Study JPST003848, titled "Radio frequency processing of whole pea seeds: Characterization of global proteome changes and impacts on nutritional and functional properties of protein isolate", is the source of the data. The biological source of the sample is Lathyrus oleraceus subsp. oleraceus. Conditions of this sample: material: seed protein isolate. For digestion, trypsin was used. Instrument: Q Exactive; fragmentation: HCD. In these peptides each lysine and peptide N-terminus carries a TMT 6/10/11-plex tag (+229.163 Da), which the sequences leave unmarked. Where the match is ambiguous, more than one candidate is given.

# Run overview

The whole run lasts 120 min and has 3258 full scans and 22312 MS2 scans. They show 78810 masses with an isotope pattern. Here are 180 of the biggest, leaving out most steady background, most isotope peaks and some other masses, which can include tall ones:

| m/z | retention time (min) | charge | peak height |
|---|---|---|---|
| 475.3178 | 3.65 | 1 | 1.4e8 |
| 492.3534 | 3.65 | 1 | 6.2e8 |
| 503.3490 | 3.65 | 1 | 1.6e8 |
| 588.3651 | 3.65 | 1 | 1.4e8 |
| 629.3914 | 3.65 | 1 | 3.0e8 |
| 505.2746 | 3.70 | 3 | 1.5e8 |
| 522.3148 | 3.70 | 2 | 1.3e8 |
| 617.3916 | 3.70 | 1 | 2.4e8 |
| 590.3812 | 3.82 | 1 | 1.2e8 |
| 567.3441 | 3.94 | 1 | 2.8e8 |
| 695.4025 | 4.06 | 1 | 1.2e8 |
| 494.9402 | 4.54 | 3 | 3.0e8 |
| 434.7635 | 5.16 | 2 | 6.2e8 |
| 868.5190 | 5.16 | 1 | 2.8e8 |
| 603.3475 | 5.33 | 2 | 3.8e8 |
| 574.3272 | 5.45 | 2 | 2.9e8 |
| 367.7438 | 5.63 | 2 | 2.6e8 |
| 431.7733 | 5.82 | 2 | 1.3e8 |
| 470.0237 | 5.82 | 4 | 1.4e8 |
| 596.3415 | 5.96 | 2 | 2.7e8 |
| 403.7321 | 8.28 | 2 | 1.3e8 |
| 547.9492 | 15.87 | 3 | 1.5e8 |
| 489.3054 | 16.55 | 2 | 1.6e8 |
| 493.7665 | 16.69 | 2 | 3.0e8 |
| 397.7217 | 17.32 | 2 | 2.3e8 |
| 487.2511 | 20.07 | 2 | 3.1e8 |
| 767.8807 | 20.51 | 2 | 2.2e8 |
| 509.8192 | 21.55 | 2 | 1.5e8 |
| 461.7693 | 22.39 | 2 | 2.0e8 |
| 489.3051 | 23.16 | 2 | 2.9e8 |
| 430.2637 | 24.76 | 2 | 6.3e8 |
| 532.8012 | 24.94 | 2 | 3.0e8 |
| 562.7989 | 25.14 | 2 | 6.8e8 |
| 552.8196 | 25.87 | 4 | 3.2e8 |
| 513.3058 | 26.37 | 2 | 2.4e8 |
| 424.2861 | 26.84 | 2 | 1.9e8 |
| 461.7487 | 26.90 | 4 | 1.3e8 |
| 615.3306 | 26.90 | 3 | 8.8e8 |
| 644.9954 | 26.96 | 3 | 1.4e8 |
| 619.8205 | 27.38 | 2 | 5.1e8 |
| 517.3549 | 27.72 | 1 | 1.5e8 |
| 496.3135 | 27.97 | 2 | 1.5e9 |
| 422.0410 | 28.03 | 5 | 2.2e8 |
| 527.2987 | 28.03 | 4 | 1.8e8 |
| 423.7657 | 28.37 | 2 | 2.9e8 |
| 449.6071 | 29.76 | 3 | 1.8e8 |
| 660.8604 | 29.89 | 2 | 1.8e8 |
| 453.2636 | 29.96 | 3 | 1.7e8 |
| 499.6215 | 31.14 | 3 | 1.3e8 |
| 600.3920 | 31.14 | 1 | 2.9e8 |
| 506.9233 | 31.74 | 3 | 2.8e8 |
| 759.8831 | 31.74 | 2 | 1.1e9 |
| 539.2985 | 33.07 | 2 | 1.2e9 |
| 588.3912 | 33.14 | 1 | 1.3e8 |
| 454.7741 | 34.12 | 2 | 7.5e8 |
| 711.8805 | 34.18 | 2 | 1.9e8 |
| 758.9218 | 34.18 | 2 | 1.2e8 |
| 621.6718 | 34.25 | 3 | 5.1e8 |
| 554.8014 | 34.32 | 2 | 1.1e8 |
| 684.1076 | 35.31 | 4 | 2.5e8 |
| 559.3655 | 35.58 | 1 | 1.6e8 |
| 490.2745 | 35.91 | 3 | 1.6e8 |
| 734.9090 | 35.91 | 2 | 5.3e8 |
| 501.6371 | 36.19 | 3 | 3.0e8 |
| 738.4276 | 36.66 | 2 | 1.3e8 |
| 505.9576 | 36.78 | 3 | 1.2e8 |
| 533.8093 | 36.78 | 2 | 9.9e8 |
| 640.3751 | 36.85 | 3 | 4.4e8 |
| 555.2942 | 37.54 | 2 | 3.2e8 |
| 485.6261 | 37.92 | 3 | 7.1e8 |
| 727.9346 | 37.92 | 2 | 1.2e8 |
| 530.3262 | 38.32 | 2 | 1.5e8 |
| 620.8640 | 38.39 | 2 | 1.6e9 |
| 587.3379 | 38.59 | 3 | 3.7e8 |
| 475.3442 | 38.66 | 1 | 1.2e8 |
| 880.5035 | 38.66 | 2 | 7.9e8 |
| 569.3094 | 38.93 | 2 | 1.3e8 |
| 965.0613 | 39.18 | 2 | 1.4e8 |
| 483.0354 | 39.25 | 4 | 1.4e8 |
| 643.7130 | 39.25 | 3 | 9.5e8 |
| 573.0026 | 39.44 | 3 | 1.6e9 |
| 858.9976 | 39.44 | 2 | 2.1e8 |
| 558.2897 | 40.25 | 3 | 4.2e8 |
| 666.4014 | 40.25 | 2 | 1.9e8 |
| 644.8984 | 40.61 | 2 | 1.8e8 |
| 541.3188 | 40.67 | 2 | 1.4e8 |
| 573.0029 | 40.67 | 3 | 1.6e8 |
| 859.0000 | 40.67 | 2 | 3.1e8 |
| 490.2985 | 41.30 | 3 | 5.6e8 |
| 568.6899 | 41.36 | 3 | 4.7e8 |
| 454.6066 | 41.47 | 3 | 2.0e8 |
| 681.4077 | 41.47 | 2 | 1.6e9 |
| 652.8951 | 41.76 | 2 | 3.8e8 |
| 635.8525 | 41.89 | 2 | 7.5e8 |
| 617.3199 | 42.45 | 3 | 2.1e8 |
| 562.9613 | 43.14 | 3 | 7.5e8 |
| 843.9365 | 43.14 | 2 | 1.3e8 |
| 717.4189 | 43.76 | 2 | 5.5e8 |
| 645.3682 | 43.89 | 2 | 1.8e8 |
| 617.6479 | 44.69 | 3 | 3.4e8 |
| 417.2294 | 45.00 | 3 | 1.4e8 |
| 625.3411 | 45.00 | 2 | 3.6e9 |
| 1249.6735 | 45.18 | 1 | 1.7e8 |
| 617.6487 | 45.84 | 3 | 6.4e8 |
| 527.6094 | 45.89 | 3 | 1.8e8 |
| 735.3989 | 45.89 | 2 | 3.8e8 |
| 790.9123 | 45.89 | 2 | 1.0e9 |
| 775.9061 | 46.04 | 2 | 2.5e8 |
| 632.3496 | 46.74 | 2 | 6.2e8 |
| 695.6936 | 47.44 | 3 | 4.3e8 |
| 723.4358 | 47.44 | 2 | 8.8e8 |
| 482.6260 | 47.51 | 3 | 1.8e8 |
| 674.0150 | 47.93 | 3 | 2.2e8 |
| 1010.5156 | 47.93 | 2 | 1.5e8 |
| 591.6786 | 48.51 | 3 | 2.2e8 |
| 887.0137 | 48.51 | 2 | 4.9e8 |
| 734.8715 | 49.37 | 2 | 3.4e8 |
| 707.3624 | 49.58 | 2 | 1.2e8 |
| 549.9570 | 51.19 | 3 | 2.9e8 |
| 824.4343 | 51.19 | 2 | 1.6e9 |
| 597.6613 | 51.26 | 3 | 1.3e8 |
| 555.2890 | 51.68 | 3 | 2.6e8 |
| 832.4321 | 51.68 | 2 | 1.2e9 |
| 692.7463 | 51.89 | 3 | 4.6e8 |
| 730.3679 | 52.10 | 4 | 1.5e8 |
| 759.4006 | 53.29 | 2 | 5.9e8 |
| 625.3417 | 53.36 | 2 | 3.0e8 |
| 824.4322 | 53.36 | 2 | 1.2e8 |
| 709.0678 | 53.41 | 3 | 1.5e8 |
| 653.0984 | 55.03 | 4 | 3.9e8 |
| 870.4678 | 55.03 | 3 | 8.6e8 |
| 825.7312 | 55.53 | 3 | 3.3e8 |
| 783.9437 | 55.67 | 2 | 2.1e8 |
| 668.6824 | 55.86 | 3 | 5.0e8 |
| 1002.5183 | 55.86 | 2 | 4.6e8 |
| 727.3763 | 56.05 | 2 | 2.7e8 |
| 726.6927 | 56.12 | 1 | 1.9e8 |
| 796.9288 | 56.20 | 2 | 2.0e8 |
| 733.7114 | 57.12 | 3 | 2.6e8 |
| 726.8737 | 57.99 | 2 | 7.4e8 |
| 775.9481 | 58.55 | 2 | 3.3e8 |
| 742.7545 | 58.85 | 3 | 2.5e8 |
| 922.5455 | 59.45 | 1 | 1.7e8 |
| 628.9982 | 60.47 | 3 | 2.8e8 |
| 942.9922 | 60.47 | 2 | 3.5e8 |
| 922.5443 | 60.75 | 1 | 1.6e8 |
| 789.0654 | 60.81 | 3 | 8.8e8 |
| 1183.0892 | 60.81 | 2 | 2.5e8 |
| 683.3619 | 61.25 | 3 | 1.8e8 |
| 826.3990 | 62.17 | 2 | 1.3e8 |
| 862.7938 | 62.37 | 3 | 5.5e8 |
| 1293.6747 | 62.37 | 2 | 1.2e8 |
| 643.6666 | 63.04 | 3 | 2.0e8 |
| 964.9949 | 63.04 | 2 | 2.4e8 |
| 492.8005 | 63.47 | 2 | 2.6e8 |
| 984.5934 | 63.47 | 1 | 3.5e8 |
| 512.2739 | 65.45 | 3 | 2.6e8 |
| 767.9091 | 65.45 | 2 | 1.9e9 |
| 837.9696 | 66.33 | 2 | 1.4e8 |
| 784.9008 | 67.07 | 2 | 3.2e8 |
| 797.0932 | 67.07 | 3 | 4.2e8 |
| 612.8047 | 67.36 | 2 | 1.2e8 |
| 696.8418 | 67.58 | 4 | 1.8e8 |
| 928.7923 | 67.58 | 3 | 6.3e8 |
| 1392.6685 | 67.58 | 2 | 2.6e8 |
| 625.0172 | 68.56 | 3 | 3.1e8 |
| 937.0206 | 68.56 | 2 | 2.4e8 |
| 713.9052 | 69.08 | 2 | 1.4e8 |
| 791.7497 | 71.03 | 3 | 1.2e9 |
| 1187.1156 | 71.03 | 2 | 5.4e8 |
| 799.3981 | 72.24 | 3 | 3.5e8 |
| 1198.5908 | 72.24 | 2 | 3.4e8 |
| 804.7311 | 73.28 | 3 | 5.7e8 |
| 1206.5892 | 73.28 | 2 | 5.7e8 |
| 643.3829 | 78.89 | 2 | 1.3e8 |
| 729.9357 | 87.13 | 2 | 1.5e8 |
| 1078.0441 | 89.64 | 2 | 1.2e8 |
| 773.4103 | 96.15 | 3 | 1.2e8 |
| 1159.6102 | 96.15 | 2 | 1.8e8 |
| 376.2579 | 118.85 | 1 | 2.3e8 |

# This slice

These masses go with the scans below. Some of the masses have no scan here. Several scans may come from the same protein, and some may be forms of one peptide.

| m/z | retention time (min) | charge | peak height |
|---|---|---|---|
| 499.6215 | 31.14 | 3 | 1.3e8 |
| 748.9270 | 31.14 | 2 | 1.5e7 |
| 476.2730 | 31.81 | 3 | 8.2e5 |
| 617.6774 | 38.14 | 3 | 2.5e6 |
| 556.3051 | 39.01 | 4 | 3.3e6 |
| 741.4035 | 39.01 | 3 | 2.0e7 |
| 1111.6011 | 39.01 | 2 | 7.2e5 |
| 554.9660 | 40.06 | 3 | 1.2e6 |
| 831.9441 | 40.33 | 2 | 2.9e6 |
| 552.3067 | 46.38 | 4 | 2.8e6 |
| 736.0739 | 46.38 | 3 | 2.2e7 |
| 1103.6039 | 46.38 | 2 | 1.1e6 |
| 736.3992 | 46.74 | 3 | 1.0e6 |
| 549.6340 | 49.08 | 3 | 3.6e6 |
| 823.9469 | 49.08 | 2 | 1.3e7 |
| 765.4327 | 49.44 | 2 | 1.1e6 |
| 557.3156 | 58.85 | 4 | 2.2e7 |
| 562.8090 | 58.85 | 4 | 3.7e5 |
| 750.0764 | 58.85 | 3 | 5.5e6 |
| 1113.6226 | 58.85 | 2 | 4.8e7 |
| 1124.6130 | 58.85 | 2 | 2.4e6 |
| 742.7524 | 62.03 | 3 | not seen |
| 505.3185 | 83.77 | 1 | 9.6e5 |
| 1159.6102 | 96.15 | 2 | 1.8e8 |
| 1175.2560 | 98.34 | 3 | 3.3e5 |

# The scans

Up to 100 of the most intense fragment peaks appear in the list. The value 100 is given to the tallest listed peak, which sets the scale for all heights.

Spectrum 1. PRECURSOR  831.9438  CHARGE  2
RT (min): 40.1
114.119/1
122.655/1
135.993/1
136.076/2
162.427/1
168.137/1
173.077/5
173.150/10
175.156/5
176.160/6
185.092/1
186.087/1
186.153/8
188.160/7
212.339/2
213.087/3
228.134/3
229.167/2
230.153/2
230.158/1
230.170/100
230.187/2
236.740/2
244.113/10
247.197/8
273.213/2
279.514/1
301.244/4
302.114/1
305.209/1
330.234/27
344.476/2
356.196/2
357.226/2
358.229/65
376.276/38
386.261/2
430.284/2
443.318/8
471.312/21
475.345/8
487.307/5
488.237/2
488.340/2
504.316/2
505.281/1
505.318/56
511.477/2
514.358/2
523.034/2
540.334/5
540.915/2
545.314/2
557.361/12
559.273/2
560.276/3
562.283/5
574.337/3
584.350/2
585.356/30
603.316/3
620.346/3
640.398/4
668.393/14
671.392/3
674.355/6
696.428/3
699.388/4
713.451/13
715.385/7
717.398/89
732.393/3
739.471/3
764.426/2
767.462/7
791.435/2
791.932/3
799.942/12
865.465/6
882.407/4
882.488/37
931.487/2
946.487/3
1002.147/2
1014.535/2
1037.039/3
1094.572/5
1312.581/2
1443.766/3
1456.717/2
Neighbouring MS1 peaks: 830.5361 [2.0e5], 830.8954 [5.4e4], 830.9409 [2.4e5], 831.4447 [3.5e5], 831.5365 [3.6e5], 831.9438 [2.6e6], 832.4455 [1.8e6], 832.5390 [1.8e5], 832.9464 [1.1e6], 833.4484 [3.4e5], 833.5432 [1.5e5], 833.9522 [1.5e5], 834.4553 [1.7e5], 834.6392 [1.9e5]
Ions assigned: y1 at 376.28, y2 at 505.32, y3 at 620.35, y4 at 717.40, y6 at 931.49, b1 at 358.23, b2 at 471.31, b3 at 585.36, b4 at 732.39, b6 at 946.49, y2-H2O at 487.31, y3-NH3 at 603.32, y4-H2O at 699.39, y7-CH4SO at 1014.54, b4-CH4SO at 668.39, b5-CH4SO at 767.46, b6-CH4SO at 882.49, b8-CH4SO at 1094.57, a1 at 330.23, a2 at 443.32, a3 at 557.36, precursor-CH4SO++ at 799.94, int. DP-CO at 185.09, int. DP at 213.09, int. LN at 228.13, intact tag at 230.17
Ranked matches:
1. QLNM(+15.99)VDPDEK [secure]

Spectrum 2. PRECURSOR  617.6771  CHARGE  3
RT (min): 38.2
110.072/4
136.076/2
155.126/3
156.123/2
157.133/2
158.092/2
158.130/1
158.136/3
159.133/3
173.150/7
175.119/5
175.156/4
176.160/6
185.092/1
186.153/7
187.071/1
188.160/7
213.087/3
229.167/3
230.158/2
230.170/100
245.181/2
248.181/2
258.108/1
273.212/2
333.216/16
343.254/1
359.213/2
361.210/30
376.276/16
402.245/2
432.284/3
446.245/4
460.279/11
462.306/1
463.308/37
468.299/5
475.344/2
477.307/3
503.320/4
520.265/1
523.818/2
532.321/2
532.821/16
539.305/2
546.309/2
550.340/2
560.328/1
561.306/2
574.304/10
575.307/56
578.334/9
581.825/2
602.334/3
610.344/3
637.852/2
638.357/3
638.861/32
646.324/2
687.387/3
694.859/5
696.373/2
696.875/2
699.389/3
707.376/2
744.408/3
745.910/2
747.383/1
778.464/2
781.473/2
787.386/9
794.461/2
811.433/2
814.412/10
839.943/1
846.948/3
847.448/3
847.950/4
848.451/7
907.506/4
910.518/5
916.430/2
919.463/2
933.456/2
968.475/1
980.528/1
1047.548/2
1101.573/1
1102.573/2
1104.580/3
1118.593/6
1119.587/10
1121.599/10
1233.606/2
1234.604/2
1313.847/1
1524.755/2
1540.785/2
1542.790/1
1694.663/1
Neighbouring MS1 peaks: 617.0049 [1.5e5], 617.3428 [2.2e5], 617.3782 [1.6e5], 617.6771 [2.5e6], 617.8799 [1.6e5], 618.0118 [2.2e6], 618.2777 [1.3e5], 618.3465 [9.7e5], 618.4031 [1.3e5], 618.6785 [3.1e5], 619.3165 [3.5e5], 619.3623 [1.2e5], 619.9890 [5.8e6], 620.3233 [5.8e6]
Ions assigned: y1 at 376.28, y2 at 463.31, y3 at 578.33, y4++ at 468.30, y5++ at 532.82, y7++ at 638.86, y8++ at 696.37, y9++ at 745.91, b1 at 361.21, b2 at 460.28, b3 at 575.31, b5 at 787.39, b6 at 916.43, b8++ at 694.86, y3-H2O at 560.33, y3-NH3 at 561.31, y5-H2O++ at 523.82, y6-NH3++ at 581.83, a1 at 333.22, a2 at 432.28, int. DP-CO at 185.09, int. DP at 213.09, int. DEK at 602.33, int. PDEK at 699.39, int. PDEKD at 814.41, intact tag at 230.17, y8++ isotope at 696.88
Ranked matches:
1. MVDPDEKDSK [secure]

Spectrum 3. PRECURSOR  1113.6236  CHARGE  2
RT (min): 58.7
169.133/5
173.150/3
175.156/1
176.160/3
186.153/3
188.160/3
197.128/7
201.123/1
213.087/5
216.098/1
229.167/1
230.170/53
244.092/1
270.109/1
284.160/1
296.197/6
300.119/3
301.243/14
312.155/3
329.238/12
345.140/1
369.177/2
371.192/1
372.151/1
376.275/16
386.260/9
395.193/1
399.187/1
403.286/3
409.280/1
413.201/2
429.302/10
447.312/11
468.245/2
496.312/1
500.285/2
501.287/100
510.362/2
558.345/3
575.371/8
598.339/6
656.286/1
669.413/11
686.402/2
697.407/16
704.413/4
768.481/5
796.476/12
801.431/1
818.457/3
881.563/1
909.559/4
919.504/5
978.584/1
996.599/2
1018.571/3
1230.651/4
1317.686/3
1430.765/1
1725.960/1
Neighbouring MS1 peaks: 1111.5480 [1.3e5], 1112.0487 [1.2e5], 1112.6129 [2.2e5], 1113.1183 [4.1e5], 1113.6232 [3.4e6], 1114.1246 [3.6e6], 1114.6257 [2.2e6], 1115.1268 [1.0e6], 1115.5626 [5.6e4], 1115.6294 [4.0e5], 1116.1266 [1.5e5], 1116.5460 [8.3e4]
Ions assigned: y1 at 376.28, y2 at 447.31, y3 at 575.37, y4 at 704.41, y5 at 818.46, y6 at 919.50, y7 at 1018.57, y9 at 1230.65, y10 at 1317.69, y11 at 1430.77, y14 at 1725.96, b1 at 329.24, b2 at 386.26, b3 at 501.29, b4 at 598.34, b5 at 697.41, b6 at 796.48, b7 at 909.56, b8 at 996.60, y2-H2O at 429.30, y3-NH3 at 558.35, y4-H2O at 686.40, y5-NH3 at 801.43, b8-H2O at 978.58, a1 at 301.24, a5 at 669.41, a6 at 768.48, a7 at 881.56, int. PV-CO at 169.13, int. PV at 197.13, int. IS at 201.12, int. DP at 213.09, int. TN at 216.10, int. NE at 244.09, int. GDP at 270.11, int. PVV at 296.20, int. SPD at 300.12, int. DPV at 312.16, int. TNE at 345.14, int. GDPV at 369.18, int. NEQ at 372.15, int. SPDV at 399.19, int. PVVI at 409.28, int. ISPD at 413.20, int. PVVIS at 496.31, int. PDVTNE at 656.29, intact tag at 230.17
Ranked matches:
1. VGDPVVISPDVTNEQAK [secure]

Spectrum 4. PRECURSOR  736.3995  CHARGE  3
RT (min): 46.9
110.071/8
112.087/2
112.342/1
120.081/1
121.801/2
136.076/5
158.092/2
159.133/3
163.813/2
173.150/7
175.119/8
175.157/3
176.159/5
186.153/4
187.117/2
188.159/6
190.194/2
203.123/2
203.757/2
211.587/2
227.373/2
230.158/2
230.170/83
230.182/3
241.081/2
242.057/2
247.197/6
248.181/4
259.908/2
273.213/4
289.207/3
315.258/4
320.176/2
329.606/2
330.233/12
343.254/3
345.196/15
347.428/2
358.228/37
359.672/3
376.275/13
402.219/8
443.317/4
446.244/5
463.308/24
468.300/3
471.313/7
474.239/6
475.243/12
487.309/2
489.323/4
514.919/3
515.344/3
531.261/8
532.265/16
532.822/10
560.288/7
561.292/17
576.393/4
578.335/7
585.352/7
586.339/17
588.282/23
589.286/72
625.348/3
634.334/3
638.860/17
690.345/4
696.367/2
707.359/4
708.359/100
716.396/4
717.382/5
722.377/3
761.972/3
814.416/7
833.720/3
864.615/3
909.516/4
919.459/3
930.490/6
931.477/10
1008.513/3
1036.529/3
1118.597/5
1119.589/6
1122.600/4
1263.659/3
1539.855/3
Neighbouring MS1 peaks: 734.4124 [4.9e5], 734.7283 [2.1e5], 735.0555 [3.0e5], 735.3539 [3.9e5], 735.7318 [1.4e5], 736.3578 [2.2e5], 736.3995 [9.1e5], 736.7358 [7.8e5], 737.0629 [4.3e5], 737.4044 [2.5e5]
Compared with scan 2, the neutral mass is about 356.17 Da heavier. The peaks in common include that scan's y1, y2, y3, y4++, y5++ and y7++. Moved by the same mass: that scan's b1 to 717.38 (b4 here), b3 to 931.48 (b6 here).
Ions assigned: y1 at 376.28, y2 at 463.31, y3 at 578.34, y4++ at 468.30, y5++ at 532.82, y7++ at 638.86, b1 at 358.23, b2 at 471.31, b3 at 586.34, b4 at 717.38, b6 at 931.48, a1 at 330.23, a2 at 443.32, int. PDEKD at 814.42, intact tag at 230.17
Ranked matches:
1. QLN(+0.98)MVDPDEKDSK [probable]

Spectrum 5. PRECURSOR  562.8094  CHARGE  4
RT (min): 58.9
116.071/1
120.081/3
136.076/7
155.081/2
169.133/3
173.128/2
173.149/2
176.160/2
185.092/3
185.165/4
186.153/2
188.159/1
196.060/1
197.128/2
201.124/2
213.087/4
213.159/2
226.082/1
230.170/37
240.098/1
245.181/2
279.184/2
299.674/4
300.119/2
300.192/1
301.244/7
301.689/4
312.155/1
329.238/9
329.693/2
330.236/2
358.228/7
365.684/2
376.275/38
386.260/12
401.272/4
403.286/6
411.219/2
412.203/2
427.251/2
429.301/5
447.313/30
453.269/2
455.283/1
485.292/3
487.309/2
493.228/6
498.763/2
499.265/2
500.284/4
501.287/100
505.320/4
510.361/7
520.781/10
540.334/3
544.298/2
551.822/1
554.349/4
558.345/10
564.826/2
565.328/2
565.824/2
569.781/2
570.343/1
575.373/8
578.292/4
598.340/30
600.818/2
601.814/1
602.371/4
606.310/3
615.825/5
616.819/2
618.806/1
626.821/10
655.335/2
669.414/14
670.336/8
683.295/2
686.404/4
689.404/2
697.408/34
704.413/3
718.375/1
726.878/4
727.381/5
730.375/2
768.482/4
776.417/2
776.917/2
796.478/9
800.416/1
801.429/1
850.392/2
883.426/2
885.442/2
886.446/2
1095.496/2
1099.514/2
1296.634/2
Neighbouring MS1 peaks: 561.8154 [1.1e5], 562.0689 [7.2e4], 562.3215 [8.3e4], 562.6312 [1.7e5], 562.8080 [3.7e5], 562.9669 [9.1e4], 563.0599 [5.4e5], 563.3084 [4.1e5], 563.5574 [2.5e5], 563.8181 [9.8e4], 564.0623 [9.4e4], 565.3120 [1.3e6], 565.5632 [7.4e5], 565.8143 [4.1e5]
Against scan 3, the neutral mass is about 21.98 Da heavier. The peaks in common include that scan's b3, b4, b5, b6, y1, y2, y3 and y4.
Ions assigned: y1 at 376.28, y2 at 447.31, y3 at 575.37, y4 at 704.41, y8++ at 578.29, y9++ at 626.82, y10++ at 670.34, y11++ at 726.88, y12++ at 776.42, b1 at 329.24, b2 at 386.26, b3 at 501.29, b4 at 598.34, b5 at 697.41, b6 at 796.48, y2-H2O at 429.30, y3-NH3 at 558.35, y4-H2O at 686.40, y5-NH3 at 801.43, y8-NH3++ at 569.78, a1 at 301.24, a4 at 570.34, a5 at 669.41, a6 at 768.48, int. PV-CO at 169.13, int. IS-CO at 173.13, int. SP at 185.09, int. VI-CO at 185.17, int. PV at 197.13, int. IS at 201.12, int. DP at 213.09, int. VI at 213.16, int. VIS at 300.19, int. DPV at 312.16, intact tag at 230.17, y11++ isotope at 727.38, y12++ isotope at 776.92
Ranked matches:
1. VGDPVVISPDVTNEQAK and a sodium ion in place of a proton (+21.982 Da), position not fixed by the fragments [probable]

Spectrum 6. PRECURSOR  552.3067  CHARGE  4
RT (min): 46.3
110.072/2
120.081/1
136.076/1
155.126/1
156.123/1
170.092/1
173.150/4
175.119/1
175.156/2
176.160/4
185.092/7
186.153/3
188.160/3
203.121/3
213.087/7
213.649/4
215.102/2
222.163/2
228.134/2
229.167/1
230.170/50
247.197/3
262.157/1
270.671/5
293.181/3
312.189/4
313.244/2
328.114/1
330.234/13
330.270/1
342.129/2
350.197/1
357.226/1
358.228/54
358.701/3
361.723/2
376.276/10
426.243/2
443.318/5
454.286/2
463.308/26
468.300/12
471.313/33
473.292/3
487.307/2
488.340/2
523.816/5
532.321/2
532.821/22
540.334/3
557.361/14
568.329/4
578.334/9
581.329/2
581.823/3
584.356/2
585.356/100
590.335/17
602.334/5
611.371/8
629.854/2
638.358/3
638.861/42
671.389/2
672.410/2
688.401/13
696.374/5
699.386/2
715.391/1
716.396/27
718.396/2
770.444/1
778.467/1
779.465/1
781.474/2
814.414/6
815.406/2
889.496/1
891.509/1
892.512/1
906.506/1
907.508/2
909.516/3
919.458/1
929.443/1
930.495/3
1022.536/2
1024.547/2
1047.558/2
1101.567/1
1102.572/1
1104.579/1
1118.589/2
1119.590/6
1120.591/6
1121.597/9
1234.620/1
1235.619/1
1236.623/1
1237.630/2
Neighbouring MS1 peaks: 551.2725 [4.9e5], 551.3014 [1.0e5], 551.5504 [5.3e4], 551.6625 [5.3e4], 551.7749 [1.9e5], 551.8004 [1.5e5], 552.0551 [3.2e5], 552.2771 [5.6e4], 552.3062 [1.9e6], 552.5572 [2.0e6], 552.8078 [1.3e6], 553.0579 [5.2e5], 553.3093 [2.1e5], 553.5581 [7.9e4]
Relative to scan 4, the neutral mass is about 0.98 Da lighter. The peaks in common include scan 4's b1, b2, y1, y2, y3, y4++, y5++ and y7++. Shifted by that mass: that scan's b3 to 585.36, b4 to 716.40, b6 to 930.50.
Ions assigned: y1 at 376.28, y2 at 463.31, y3 at 578.33, y4++ at 468.30, y5++ at 532.82, y6++ at 590.34, y7++ at 638.86, y7+++ at 426.24, y8++ at 696.37, b1 at 358.23, b2 at 471.31, b3 at 585.36, b4 at 716.40, b6 at 930.50, y5-H2O++ at 523.82, y6-H2O++ at 581.33, y6-NH3++ at 581.82, y7-H2O++ at 629.85, b2-NH3 at 454.29, b3-NH3 at 568.33, a1 at 330.23, a2 at 443.32, a3 at 557.36, a4 at 688.40, int. DP-CO at 185.09, int. DP at 213.09, int. VD at 215.10, int. LN at 228.13, int. DPD at 328.11, int. PDE at 342.13, int. KD at 473.29, int. EK at 487.31, int. DEK at 602.33, int. PDEK at 699.39, int. PDEKD at 814.41, intact tag at 230.17
Ranked matches:
1. QLNMVDPDEKDSK [secure]

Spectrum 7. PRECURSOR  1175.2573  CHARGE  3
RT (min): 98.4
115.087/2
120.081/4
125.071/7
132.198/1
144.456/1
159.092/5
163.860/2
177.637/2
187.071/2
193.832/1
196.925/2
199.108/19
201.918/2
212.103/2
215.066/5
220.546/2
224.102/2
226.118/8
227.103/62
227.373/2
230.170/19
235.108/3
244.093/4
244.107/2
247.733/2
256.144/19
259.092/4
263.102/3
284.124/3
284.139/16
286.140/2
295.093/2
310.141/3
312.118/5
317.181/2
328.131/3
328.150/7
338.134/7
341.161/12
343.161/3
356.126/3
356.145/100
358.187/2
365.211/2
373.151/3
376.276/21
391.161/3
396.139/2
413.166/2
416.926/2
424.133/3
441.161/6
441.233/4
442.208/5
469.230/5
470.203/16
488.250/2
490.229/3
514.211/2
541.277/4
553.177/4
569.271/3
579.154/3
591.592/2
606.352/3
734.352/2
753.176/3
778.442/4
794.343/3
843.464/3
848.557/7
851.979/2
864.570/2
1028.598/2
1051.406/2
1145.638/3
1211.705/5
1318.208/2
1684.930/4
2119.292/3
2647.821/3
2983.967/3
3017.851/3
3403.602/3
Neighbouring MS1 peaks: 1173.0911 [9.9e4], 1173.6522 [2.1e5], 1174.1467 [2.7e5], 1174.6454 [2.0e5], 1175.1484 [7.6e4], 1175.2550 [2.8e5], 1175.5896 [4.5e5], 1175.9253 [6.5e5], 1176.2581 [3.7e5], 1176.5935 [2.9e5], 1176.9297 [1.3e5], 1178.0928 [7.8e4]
Ions assigned: none made
Ranked matches: no confident match

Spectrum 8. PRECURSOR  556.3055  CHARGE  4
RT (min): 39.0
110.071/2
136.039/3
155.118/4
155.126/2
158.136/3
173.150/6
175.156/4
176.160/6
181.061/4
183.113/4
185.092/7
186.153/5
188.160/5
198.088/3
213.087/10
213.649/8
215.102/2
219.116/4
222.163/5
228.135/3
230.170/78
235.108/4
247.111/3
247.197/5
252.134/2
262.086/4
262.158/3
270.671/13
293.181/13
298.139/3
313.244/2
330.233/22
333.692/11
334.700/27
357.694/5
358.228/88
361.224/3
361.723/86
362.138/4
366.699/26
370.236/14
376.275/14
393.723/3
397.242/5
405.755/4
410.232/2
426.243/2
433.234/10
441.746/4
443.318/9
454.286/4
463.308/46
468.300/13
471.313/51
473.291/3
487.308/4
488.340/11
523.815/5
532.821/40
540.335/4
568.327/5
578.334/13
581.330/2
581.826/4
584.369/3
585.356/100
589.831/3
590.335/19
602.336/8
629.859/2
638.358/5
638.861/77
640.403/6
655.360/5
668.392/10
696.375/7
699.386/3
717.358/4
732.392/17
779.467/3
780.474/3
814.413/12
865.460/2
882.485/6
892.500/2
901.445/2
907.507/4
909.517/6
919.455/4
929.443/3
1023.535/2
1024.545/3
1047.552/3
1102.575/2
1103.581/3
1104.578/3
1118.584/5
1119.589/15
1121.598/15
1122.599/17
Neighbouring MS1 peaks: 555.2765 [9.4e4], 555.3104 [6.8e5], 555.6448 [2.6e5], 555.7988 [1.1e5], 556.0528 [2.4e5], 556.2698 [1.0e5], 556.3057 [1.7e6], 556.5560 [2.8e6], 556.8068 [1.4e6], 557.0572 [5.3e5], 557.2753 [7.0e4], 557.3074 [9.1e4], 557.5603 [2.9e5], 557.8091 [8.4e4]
Relative to scan 6, this peptide measures about 16.00 Da heavier. The peaks in common include scan 6's y2, y3, y4++, y5++, y6++, y7++, y7+++ and y8++. Shifted by that mass: that scan's b4 to 732.39.
Ions assigned: y1 at 376.28, y2 at 463.31, y3 at 578.33, y4++ at 468.30, y5++ at 532.82, y6++ at 590.34, y7++ at 638.86, y7+++ at 426.24, y8++ at 696.38, b1 at 358.23, b2 at 471.31, b3 at 585.36, b4 at 732.39, y5-H2O++ at 523.82, y6-H2O++ at 581.33, y6-NH3++ at 581.83, y7-H2O++ at 629.86, b2-NH3 at 454.29, b3-NH3 at 568.33, b4-CH4SO at 668.39, b6-CH4SO at 882.49, a1 at 330.23, a2 at 443.32, int. DP-CO at 185.09, int. DP at 213.09, int. VD at 215.10, int. M(+15.99)V-CO at 219.12, int. LN at 228.14, int. M(+15.99)V at 247.11, int. NM(+15.99) at 262.09, int. M(+15.99)VD at 362.14, int. KD at 473.29, int. EK at 487.31, int. DEK at 602.34, int. PDEK at 699.39, int. DEKD at 717.36, int. PDEKD at 814.41, int. PDEKDS at 901.45, intact tag at 230.17
Ranked matches:
1. QLNM(+15.99)VDPDEKDSK [secure]

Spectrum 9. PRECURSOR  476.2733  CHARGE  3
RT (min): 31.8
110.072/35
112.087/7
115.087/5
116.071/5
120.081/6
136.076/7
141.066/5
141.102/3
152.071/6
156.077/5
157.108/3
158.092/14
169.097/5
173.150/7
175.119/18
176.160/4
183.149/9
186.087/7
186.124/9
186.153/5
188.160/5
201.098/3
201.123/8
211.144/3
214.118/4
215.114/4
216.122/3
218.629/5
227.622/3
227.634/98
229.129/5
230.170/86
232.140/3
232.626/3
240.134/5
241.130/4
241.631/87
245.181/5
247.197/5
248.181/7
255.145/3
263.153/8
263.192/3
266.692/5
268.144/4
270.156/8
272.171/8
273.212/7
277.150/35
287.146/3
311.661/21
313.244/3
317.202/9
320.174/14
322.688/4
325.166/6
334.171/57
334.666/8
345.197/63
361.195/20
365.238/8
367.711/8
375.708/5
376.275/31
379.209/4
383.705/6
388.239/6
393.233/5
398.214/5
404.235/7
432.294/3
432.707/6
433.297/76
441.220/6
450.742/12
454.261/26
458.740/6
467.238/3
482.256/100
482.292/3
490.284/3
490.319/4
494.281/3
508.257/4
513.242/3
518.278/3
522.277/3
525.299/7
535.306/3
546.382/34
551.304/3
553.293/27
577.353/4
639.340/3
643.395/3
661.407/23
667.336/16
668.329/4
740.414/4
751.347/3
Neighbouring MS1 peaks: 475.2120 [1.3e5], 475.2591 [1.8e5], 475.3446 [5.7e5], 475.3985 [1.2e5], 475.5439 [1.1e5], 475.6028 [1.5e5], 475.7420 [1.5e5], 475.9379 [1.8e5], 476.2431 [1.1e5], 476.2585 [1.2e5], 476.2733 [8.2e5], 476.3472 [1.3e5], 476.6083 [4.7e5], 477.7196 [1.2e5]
Ions assigned: y1 at 376.28, y2 at 433.30, y3 at 546.38, y4 at 661.41, b1 at 345.20, b2 at 482.26, b2++ at 241.63, b3 at 553.29, b3++ at 277.15, b4 at 667.34, b4++ at 334.17, b5++ at 383.71, b6++ at 441.22, y4-H2O at 643.40, b2-H2O++ at 232.63, b3-H2O++ at 268.14, b4-H2O++ at 325.17, b6-NH3++ at 432.71, a1 at 317.20, a2 at 454.26, a3 at 525.30, a4 at 639.34, int. AN-CO at 158.09, int. AN at 186.09, int. NV-CO at 186.12, int. NV at 214.12, immonium H at 110.07, intact tag at 230.17
Ranked matches:
1. DHANVDLGK [secure]

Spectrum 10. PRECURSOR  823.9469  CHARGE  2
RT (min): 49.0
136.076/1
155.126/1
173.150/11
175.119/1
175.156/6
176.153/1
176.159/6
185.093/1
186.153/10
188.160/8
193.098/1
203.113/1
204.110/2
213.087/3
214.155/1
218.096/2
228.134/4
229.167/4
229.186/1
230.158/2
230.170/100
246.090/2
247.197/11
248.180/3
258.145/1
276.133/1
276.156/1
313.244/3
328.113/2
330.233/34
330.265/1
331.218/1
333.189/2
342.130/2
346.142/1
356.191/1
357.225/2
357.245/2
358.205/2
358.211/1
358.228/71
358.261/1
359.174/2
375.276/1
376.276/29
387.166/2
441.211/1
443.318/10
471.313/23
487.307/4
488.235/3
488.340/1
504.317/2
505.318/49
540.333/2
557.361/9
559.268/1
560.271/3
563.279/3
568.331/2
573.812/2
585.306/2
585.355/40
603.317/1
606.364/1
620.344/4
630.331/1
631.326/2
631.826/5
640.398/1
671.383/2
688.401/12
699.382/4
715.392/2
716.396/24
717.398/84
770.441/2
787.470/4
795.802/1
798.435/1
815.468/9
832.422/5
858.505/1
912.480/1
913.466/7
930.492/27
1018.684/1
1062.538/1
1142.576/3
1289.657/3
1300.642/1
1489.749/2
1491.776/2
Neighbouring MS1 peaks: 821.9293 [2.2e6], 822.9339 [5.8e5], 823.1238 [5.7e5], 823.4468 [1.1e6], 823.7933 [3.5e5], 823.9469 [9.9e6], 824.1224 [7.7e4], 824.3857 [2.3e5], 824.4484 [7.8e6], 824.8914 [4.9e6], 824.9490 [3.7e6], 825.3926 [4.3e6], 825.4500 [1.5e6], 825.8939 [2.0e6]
Relative to scan 1, the neutral mass is about 15.99 Da lighter. Shared peaks include scan 1's b1, b2, b3, y1, y2, y3 and y4. Moved by the same mass: scan 1's b4 to 716.40, b6 to 930.49.
Ions assigned: y1 at 376.28, y2 at 505.32, y3 at 620.34, y4 at 717.40, y5 at 832.42, y7 at 1062.54, y9 at 1289.66, b1 at 358.23, b2 at 471.31, b3 at 585.36, b4 at 716.40, b5 at 815.47, b6 at 930.49, b8 at 1142.58, y2-H2O at 487.31, y3-NH3 at 603.32, b3-NH3 at 568.33, b5-NH3 at 798.44, b6-H2O at 912.48, b6-NH3 at 913.47, a1 at 330.23, a2 at 443.32, a3 at 557.36, a4 at 688.40, a5 at 787.47, int. DP-CO at 185.09, int. DP at 213.09, int. NM-CO at 218.10, int. LN at 228.13, int. NM at 246.09, int. DPD at 328.11, int. PDE at 342.13, int. MVD at 346.14, int. LNM at 359.17, intact tag at 230.17
Ranked matches:
1. QLNMVDPDEK [secure]

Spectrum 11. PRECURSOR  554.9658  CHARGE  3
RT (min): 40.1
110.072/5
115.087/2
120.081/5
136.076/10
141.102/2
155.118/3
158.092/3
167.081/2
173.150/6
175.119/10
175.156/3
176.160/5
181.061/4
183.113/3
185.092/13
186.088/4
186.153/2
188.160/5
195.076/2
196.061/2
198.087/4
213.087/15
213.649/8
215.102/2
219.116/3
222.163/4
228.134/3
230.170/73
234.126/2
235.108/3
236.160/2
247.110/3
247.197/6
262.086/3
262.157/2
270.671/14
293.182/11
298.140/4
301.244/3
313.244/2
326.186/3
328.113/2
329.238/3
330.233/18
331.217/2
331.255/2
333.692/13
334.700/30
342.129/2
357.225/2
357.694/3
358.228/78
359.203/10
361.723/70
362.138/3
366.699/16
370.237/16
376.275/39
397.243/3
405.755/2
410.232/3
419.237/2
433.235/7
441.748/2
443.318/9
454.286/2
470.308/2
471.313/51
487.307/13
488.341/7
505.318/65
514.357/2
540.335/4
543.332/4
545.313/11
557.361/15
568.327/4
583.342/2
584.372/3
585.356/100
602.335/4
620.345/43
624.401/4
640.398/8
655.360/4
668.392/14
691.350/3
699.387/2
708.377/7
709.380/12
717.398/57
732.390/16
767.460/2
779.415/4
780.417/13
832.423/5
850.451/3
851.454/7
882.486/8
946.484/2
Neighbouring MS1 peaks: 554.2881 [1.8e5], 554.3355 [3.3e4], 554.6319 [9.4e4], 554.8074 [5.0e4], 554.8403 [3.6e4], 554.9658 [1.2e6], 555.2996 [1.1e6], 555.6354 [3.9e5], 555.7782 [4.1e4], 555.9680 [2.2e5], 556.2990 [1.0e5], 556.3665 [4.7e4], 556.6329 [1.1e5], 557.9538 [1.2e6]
Same neutral mass as scan 1, in a different charge state and at about the same time. Recurring here: that scan's b2, b3, b4, b6, y1, y2, y3 and y4.
Ions assigned: y1 at 376.28, y2 at 505.32, y3 at 620.35, y4 at 717.40, y4++ at 359.20, y5 at 832.42, b1 at 358.23, b2 at 471.31, b3 at 585.36, b4 at 732.39, b6 at 946.48, y2-H2O at 487.31, y3-H2O at 602.34, y4-H2O at 699.39, b2-NH3 at 454.29, b3-NH3 at 568.33, b4-CH4SO at 668.39, b5-CH4SO at 767.46, b6-CH4SO at 882.49, a1 at 330.23, a2 at 443.32, a3 at 557.36, int. DP-CO at 185.09, int. DP at 213.09, int. VD at 215.10, int. M(+15.99)V-CO at 219.12, int. LN at 228.13, int. M(+15.99)V at 247.11, int. NM(+15.99) at 262.09, int. DPD at 328.11, int. PDE at 342.13, int. M(+15.99)VD at 362.14, intact tag at 230.17
Ranked matches:
1. QLNM(+15.99)VDPDEK [secure]

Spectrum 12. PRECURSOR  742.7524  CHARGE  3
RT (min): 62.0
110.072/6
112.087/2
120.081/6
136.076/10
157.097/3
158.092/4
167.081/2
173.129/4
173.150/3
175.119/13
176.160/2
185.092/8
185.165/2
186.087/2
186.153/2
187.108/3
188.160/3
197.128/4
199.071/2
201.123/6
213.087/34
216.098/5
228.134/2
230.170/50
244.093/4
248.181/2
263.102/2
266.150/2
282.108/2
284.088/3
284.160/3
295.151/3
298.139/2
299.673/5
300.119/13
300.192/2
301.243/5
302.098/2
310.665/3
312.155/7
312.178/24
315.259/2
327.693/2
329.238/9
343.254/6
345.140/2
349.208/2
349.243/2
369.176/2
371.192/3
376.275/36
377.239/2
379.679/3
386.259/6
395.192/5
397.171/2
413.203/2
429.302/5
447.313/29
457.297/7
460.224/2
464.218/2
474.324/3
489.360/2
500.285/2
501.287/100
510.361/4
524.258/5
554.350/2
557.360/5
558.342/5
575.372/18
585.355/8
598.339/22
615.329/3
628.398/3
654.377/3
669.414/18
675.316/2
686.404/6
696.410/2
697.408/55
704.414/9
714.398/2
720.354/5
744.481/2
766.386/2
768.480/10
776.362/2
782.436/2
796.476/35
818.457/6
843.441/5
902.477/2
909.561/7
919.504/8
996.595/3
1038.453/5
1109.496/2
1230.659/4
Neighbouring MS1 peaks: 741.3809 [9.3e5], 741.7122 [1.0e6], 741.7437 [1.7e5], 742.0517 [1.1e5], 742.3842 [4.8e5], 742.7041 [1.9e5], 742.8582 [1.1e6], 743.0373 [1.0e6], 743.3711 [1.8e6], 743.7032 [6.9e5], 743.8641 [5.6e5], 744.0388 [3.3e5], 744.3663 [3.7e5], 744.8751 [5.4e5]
Same neutral mass as scan 3, at another charge, but 3 min later. Recurring here: that scan's b8, y1, y2, y3, y4, y5, y6 and y9.
Ions assigned: y1 at 376.28, y2 at 447.31, y3 at 575.37, y4 at 704.41, y5 at 818.46, y6 at 919.50, y9 at 1230.66, b1 at 329.24, b2 at 386.26, b3 at 501.29, b4 at 598.34, b5 at 697.41, b6 at 796.48, b7 at 909.56, b8 at 996.60, y2-H2O at 429.30, y3-H2O at 557.36, y3-NH3 at 558.34, y4-H2O at 686.40, y6-NH3 at 902.48, a1 at 301.24, a5 at 669.41, a6 at 768.48, int. SP-CO at 157.10, int. SP-H2O at 167.08, int. IS-CO at 173.13, int. SP at 185.09, int. PV at 197.13, int. IS at 201.12, int. DP at 213.09, int. TN at 216.10, int. NE at 244.09, int. SPD-H2O at 282.11, int. SPD at 300.12, int. VIS at 300.19, int. DPV at 312.16, int. TNE at 345.14, int. GDPV at 369.18, int. ISPD at 413.20, intact tag at 230.17
Ranked matches:
1. VGDPVVISPDVTNEQAK [secure]

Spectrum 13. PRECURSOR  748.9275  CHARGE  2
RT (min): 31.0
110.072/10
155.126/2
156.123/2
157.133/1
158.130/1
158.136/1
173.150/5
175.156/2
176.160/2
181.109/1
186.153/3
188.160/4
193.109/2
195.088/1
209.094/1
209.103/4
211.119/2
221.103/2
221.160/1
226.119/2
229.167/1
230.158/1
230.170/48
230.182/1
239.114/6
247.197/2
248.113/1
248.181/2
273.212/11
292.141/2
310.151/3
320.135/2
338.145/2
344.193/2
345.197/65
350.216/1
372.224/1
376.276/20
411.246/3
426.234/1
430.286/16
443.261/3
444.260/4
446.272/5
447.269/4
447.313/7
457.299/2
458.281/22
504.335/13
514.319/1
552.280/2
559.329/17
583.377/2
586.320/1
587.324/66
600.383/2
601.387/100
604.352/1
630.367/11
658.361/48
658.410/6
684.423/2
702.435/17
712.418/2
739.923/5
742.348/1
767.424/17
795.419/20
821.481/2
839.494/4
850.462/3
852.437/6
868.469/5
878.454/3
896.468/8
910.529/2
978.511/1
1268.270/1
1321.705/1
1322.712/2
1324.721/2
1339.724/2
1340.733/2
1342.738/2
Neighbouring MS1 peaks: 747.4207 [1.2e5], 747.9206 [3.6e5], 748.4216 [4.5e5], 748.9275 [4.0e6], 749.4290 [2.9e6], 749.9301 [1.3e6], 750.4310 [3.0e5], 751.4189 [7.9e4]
Ions assigned: y1 at 376.28, y2 at 447.31, y3 at 504.34, y4 at 601.39, y5 at 702.44, y6 at 839.49, y7 at 910.53, b1 at 345.20, b2 at 458.28, b3 at 587.32, b4 at 658.36, b5 at 795.42, b6 at 896.47, y4-H2O at 583.38, y5-H2O at 684.42, y6-H2O at 821.48, y6-H2O++ at 411.25, b6-H2O at 878.45, a2 at 430.29, a3 at 559.33, a4 at 630.37, a5 at 767.42, a6 at 868.47, precursor-H2O++ at 739.92, int. AH-CO at 181.11, int. AH at 209.10, int. HT-CO at 211.12, int. HT-H2O at 221.10, int. PGA at 226.12, int. HT at 239.11, int. AHT-H2O at 292.14, int. AHT at 310.15, int. EAH-H2O at 320.14, int. EAH at 338.15, immonium H at 110.07, intact tag at 230.17
Ranked matches:
1. DIEAHTPGAK [secure]

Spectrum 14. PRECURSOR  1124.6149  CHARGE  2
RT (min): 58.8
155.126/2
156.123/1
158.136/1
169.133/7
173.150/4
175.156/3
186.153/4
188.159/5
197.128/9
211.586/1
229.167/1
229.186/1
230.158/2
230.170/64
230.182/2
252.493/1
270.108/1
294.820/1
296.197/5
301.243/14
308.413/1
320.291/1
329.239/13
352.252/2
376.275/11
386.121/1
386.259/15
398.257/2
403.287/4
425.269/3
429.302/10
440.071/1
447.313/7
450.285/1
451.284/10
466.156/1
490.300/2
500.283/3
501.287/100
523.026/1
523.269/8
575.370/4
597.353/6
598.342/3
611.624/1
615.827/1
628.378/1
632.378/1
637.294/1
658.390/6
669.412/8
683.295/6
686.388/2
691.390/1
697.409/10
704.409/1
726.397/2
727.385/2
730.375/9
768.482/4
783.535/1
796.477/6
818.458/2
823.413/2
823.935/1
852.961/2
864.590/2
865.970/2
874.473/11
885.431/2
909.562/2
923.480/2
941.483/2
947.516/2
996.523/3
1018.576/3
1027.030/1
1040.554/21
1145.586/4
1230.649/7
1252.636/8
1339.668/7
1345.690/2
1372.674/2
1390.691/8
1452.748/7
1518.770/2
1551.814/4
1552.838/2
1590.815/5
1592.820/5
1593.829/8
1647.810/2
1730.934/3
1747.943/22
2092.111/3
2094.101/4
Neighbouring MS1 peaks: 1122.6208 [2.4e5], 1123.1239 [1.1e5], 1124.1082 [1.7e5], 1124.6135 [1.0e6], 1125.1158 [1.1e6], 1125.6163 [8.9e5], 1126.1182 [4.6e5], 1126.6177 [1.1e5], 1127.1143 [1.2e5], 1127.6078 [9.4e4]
The same neutral mass as scan 5, in a different charge state and at about the same time. Shared peaks include that scan's b3, b4, b5, b6, y1, y2, y3 and y4.
Ions assigned: y1 at 376.28, y2 at 447.31, y3 at 575.37, y4 at 704.41, y5 at 818.46, y7 at 1018.58, y9 at 1252.64, y10 at 1339.67, y11 at 1452.75, y12 at 1551.81, y14 at 1747.94, y14++ at 874.47, b1 at 329.24, b2 at 386.26, b3 at 501.29, b4 at 598.34, b5 at 697.41, b6 at 796.48, b7 at 909.56, b10 at 1230.65, y2-H2O at 429.30, y14-NH3++ at 865.97, y15-NH3++ at 923.48, a1 at 301.24, a5 at 669.41, a6 at 768.48, int. PV-CO at 169.13, int. PV at 197.13, int. GDP at 270.11, int. PVV at 296.20, intact tag at 230.17
Ranked matches:
1. VGDPVVISPDVTNEQAK with a sodium ion in place of a proton (+21.982 Da) (unlocalised) [probable]

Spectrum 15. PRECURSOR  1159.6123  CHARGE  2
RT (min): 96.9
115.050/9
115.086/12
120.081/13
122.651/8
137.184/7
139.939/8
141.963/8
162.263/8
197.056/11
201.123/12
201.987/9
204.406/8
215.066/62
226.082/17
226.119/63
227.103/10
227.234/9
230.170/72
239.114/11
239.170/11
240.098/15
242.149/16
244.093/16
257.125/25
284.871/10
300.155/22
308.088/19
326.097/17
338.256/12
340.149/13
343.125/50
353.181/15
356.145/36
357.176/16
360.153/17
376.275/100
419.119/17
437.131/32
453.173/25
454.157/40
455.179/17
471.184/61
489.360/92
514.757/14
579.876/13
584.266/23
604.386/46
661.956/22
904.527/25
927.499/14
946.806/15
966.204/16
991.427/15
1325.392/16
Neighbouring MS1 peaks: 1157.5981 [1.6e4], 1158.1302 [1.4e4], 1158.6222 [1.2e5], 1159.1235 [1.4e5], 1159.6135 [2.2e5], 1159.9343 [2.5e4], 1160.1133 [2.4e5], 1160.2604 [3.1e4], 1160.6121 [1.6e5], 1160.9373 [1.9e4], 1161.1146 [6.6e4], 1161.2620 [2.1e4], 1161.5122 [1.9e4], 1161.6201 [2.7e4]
Ions assigned: none made
Ranked matches: unknown

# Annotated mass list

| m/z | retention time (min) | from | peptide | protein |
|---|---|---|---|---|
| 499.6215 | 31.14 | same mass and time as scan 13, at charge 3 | DIEAHTPGAK | thioredoxin-dependent peroxiredoxin (A0A9D4ZWX1) |
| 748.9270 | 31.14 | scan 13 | DIEAHTPGAK | thioredoxin-dependent peroxiredoxin (A0A9D4ZWX1) |
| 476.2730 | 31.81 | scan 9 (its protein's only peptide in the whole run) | DHANVDLGK | Citrate synthase (A0A9D5GYC5) (rests on one peptide) |
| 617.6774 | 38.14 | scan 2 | MVDPDEKDSK | thioredoxin-dependent peroxiredoxin (A0A9D4ZWX1) |
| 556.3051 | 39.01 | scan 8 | QLNM(+15.99)VDPDEKDSK | thioredoxin-dependent peroxiredoxin (A0A9D4ZWX1) |
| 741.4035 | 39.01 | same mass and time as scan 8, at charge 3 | QLNM(+15.99)VDPDEKDSK | thioredoxin-dependent peroxiredoxin (A0A9D4ZWX1) |
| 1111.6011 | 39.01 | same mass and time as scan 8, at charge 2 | QLNM(+15.99)VDPDEKDSK | thioredoxin-dependent peroxiredoxin (A0A9D4ZWX1) |
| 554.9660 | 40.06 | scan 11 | QLNM(+15.99)VDPDEK | thioredoxin-dependent peroxiredoxin (A0A9D4ZWX1) |
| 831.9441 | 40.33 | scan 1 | QLNM(+15.99)VDPDEK | thioredoxin-dependent peroxiredoxin (A0A9D4ZWX1) |
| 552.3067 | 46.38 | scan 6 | QLNMVDPDEKDSK | thioredoxin-dependent peroxiredoxin (A0A9D4ZWX1) |
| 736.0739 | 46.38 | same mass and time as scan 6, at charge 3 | QLNMVDPDEKDSK | thioredoxin-dependent peroxiredoxin (A0A9D4ZWX1) |
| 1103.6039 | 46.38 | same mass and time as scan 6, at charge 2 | QLNMVDPDEKDSK | thioredoxin-dependent peroxiredoxin (A0A9D4ZWX1) |
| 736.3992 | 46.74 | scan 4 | QLN(+0.98)MVDPDEKDSK | thioredoxin-dependent peroxiredoxin (A0A9D4ZWX1) |
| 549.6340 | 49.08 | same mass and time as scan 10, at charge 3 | QLNMVDPDEK | thioredoxin-dependent peroxiredoxin (A0A9D4ZWX1) |
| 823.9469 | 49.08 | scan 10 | QLNMVDPDEK | thioredoxin-dependent peroxiredoxin (A0A9D4ZWX1) |
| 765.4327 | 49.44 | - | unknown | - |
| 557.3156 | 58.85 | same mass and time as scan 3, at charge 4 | VGDPVVISPDVTNEQAK | thioredoxin-dependent peroxiredoxin (A0A9D4ZWX1) |
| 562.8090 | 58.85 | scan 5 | VGDPVVISPDVTNEQAK + a sodium ion in place of a proton (+21.982 Da) (site open) | thioredoxin-dependent peroxiredoxin (A0A9D4ZWX1) |
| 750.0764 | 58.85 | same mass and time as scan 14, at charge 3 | VGDPVVISPDVTNEQAK with a sodium ion in place of a proton (+21.982 Da) (unlocalised) | thioredoxin-dependent peroxiredoxin (A0A9D4ZWX1) |
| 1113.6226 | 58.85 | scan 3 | VGDPVVISPDVTNEQAK | thioredoxin-dependent peroxiredoxin (A0A9D4ZWX1) |
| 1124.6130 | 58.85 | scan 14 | VGDPVVISPDVTNEQAK with a sodium ion in place of a proton (+21.982 Da); the site is not settled | thioredoxin-dependent peroxiredoxin (A0A9D4ZWX1) |
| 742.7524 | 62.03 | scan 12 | VGDPVVISPDVTNEQAK | thioredoxin-dependent peroxiredoxin (A0A9D4ZWX1) |
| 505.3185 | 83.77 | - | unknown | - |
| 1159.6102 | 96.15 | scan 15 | unknown | - |
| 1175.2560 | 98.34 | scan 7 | unknown | - |

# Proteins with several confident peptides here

- Scans 1, 2, 3, 4, 5, 6, 8, 10, 11, 12, 13 and 14: 5 peptides of thioredoxin-dependent peroxiredoxin (KIW84_072235, A0A9D4ZWX1). These scans cover residues 94-103, 119-131 and 188-204 of its 228 residues.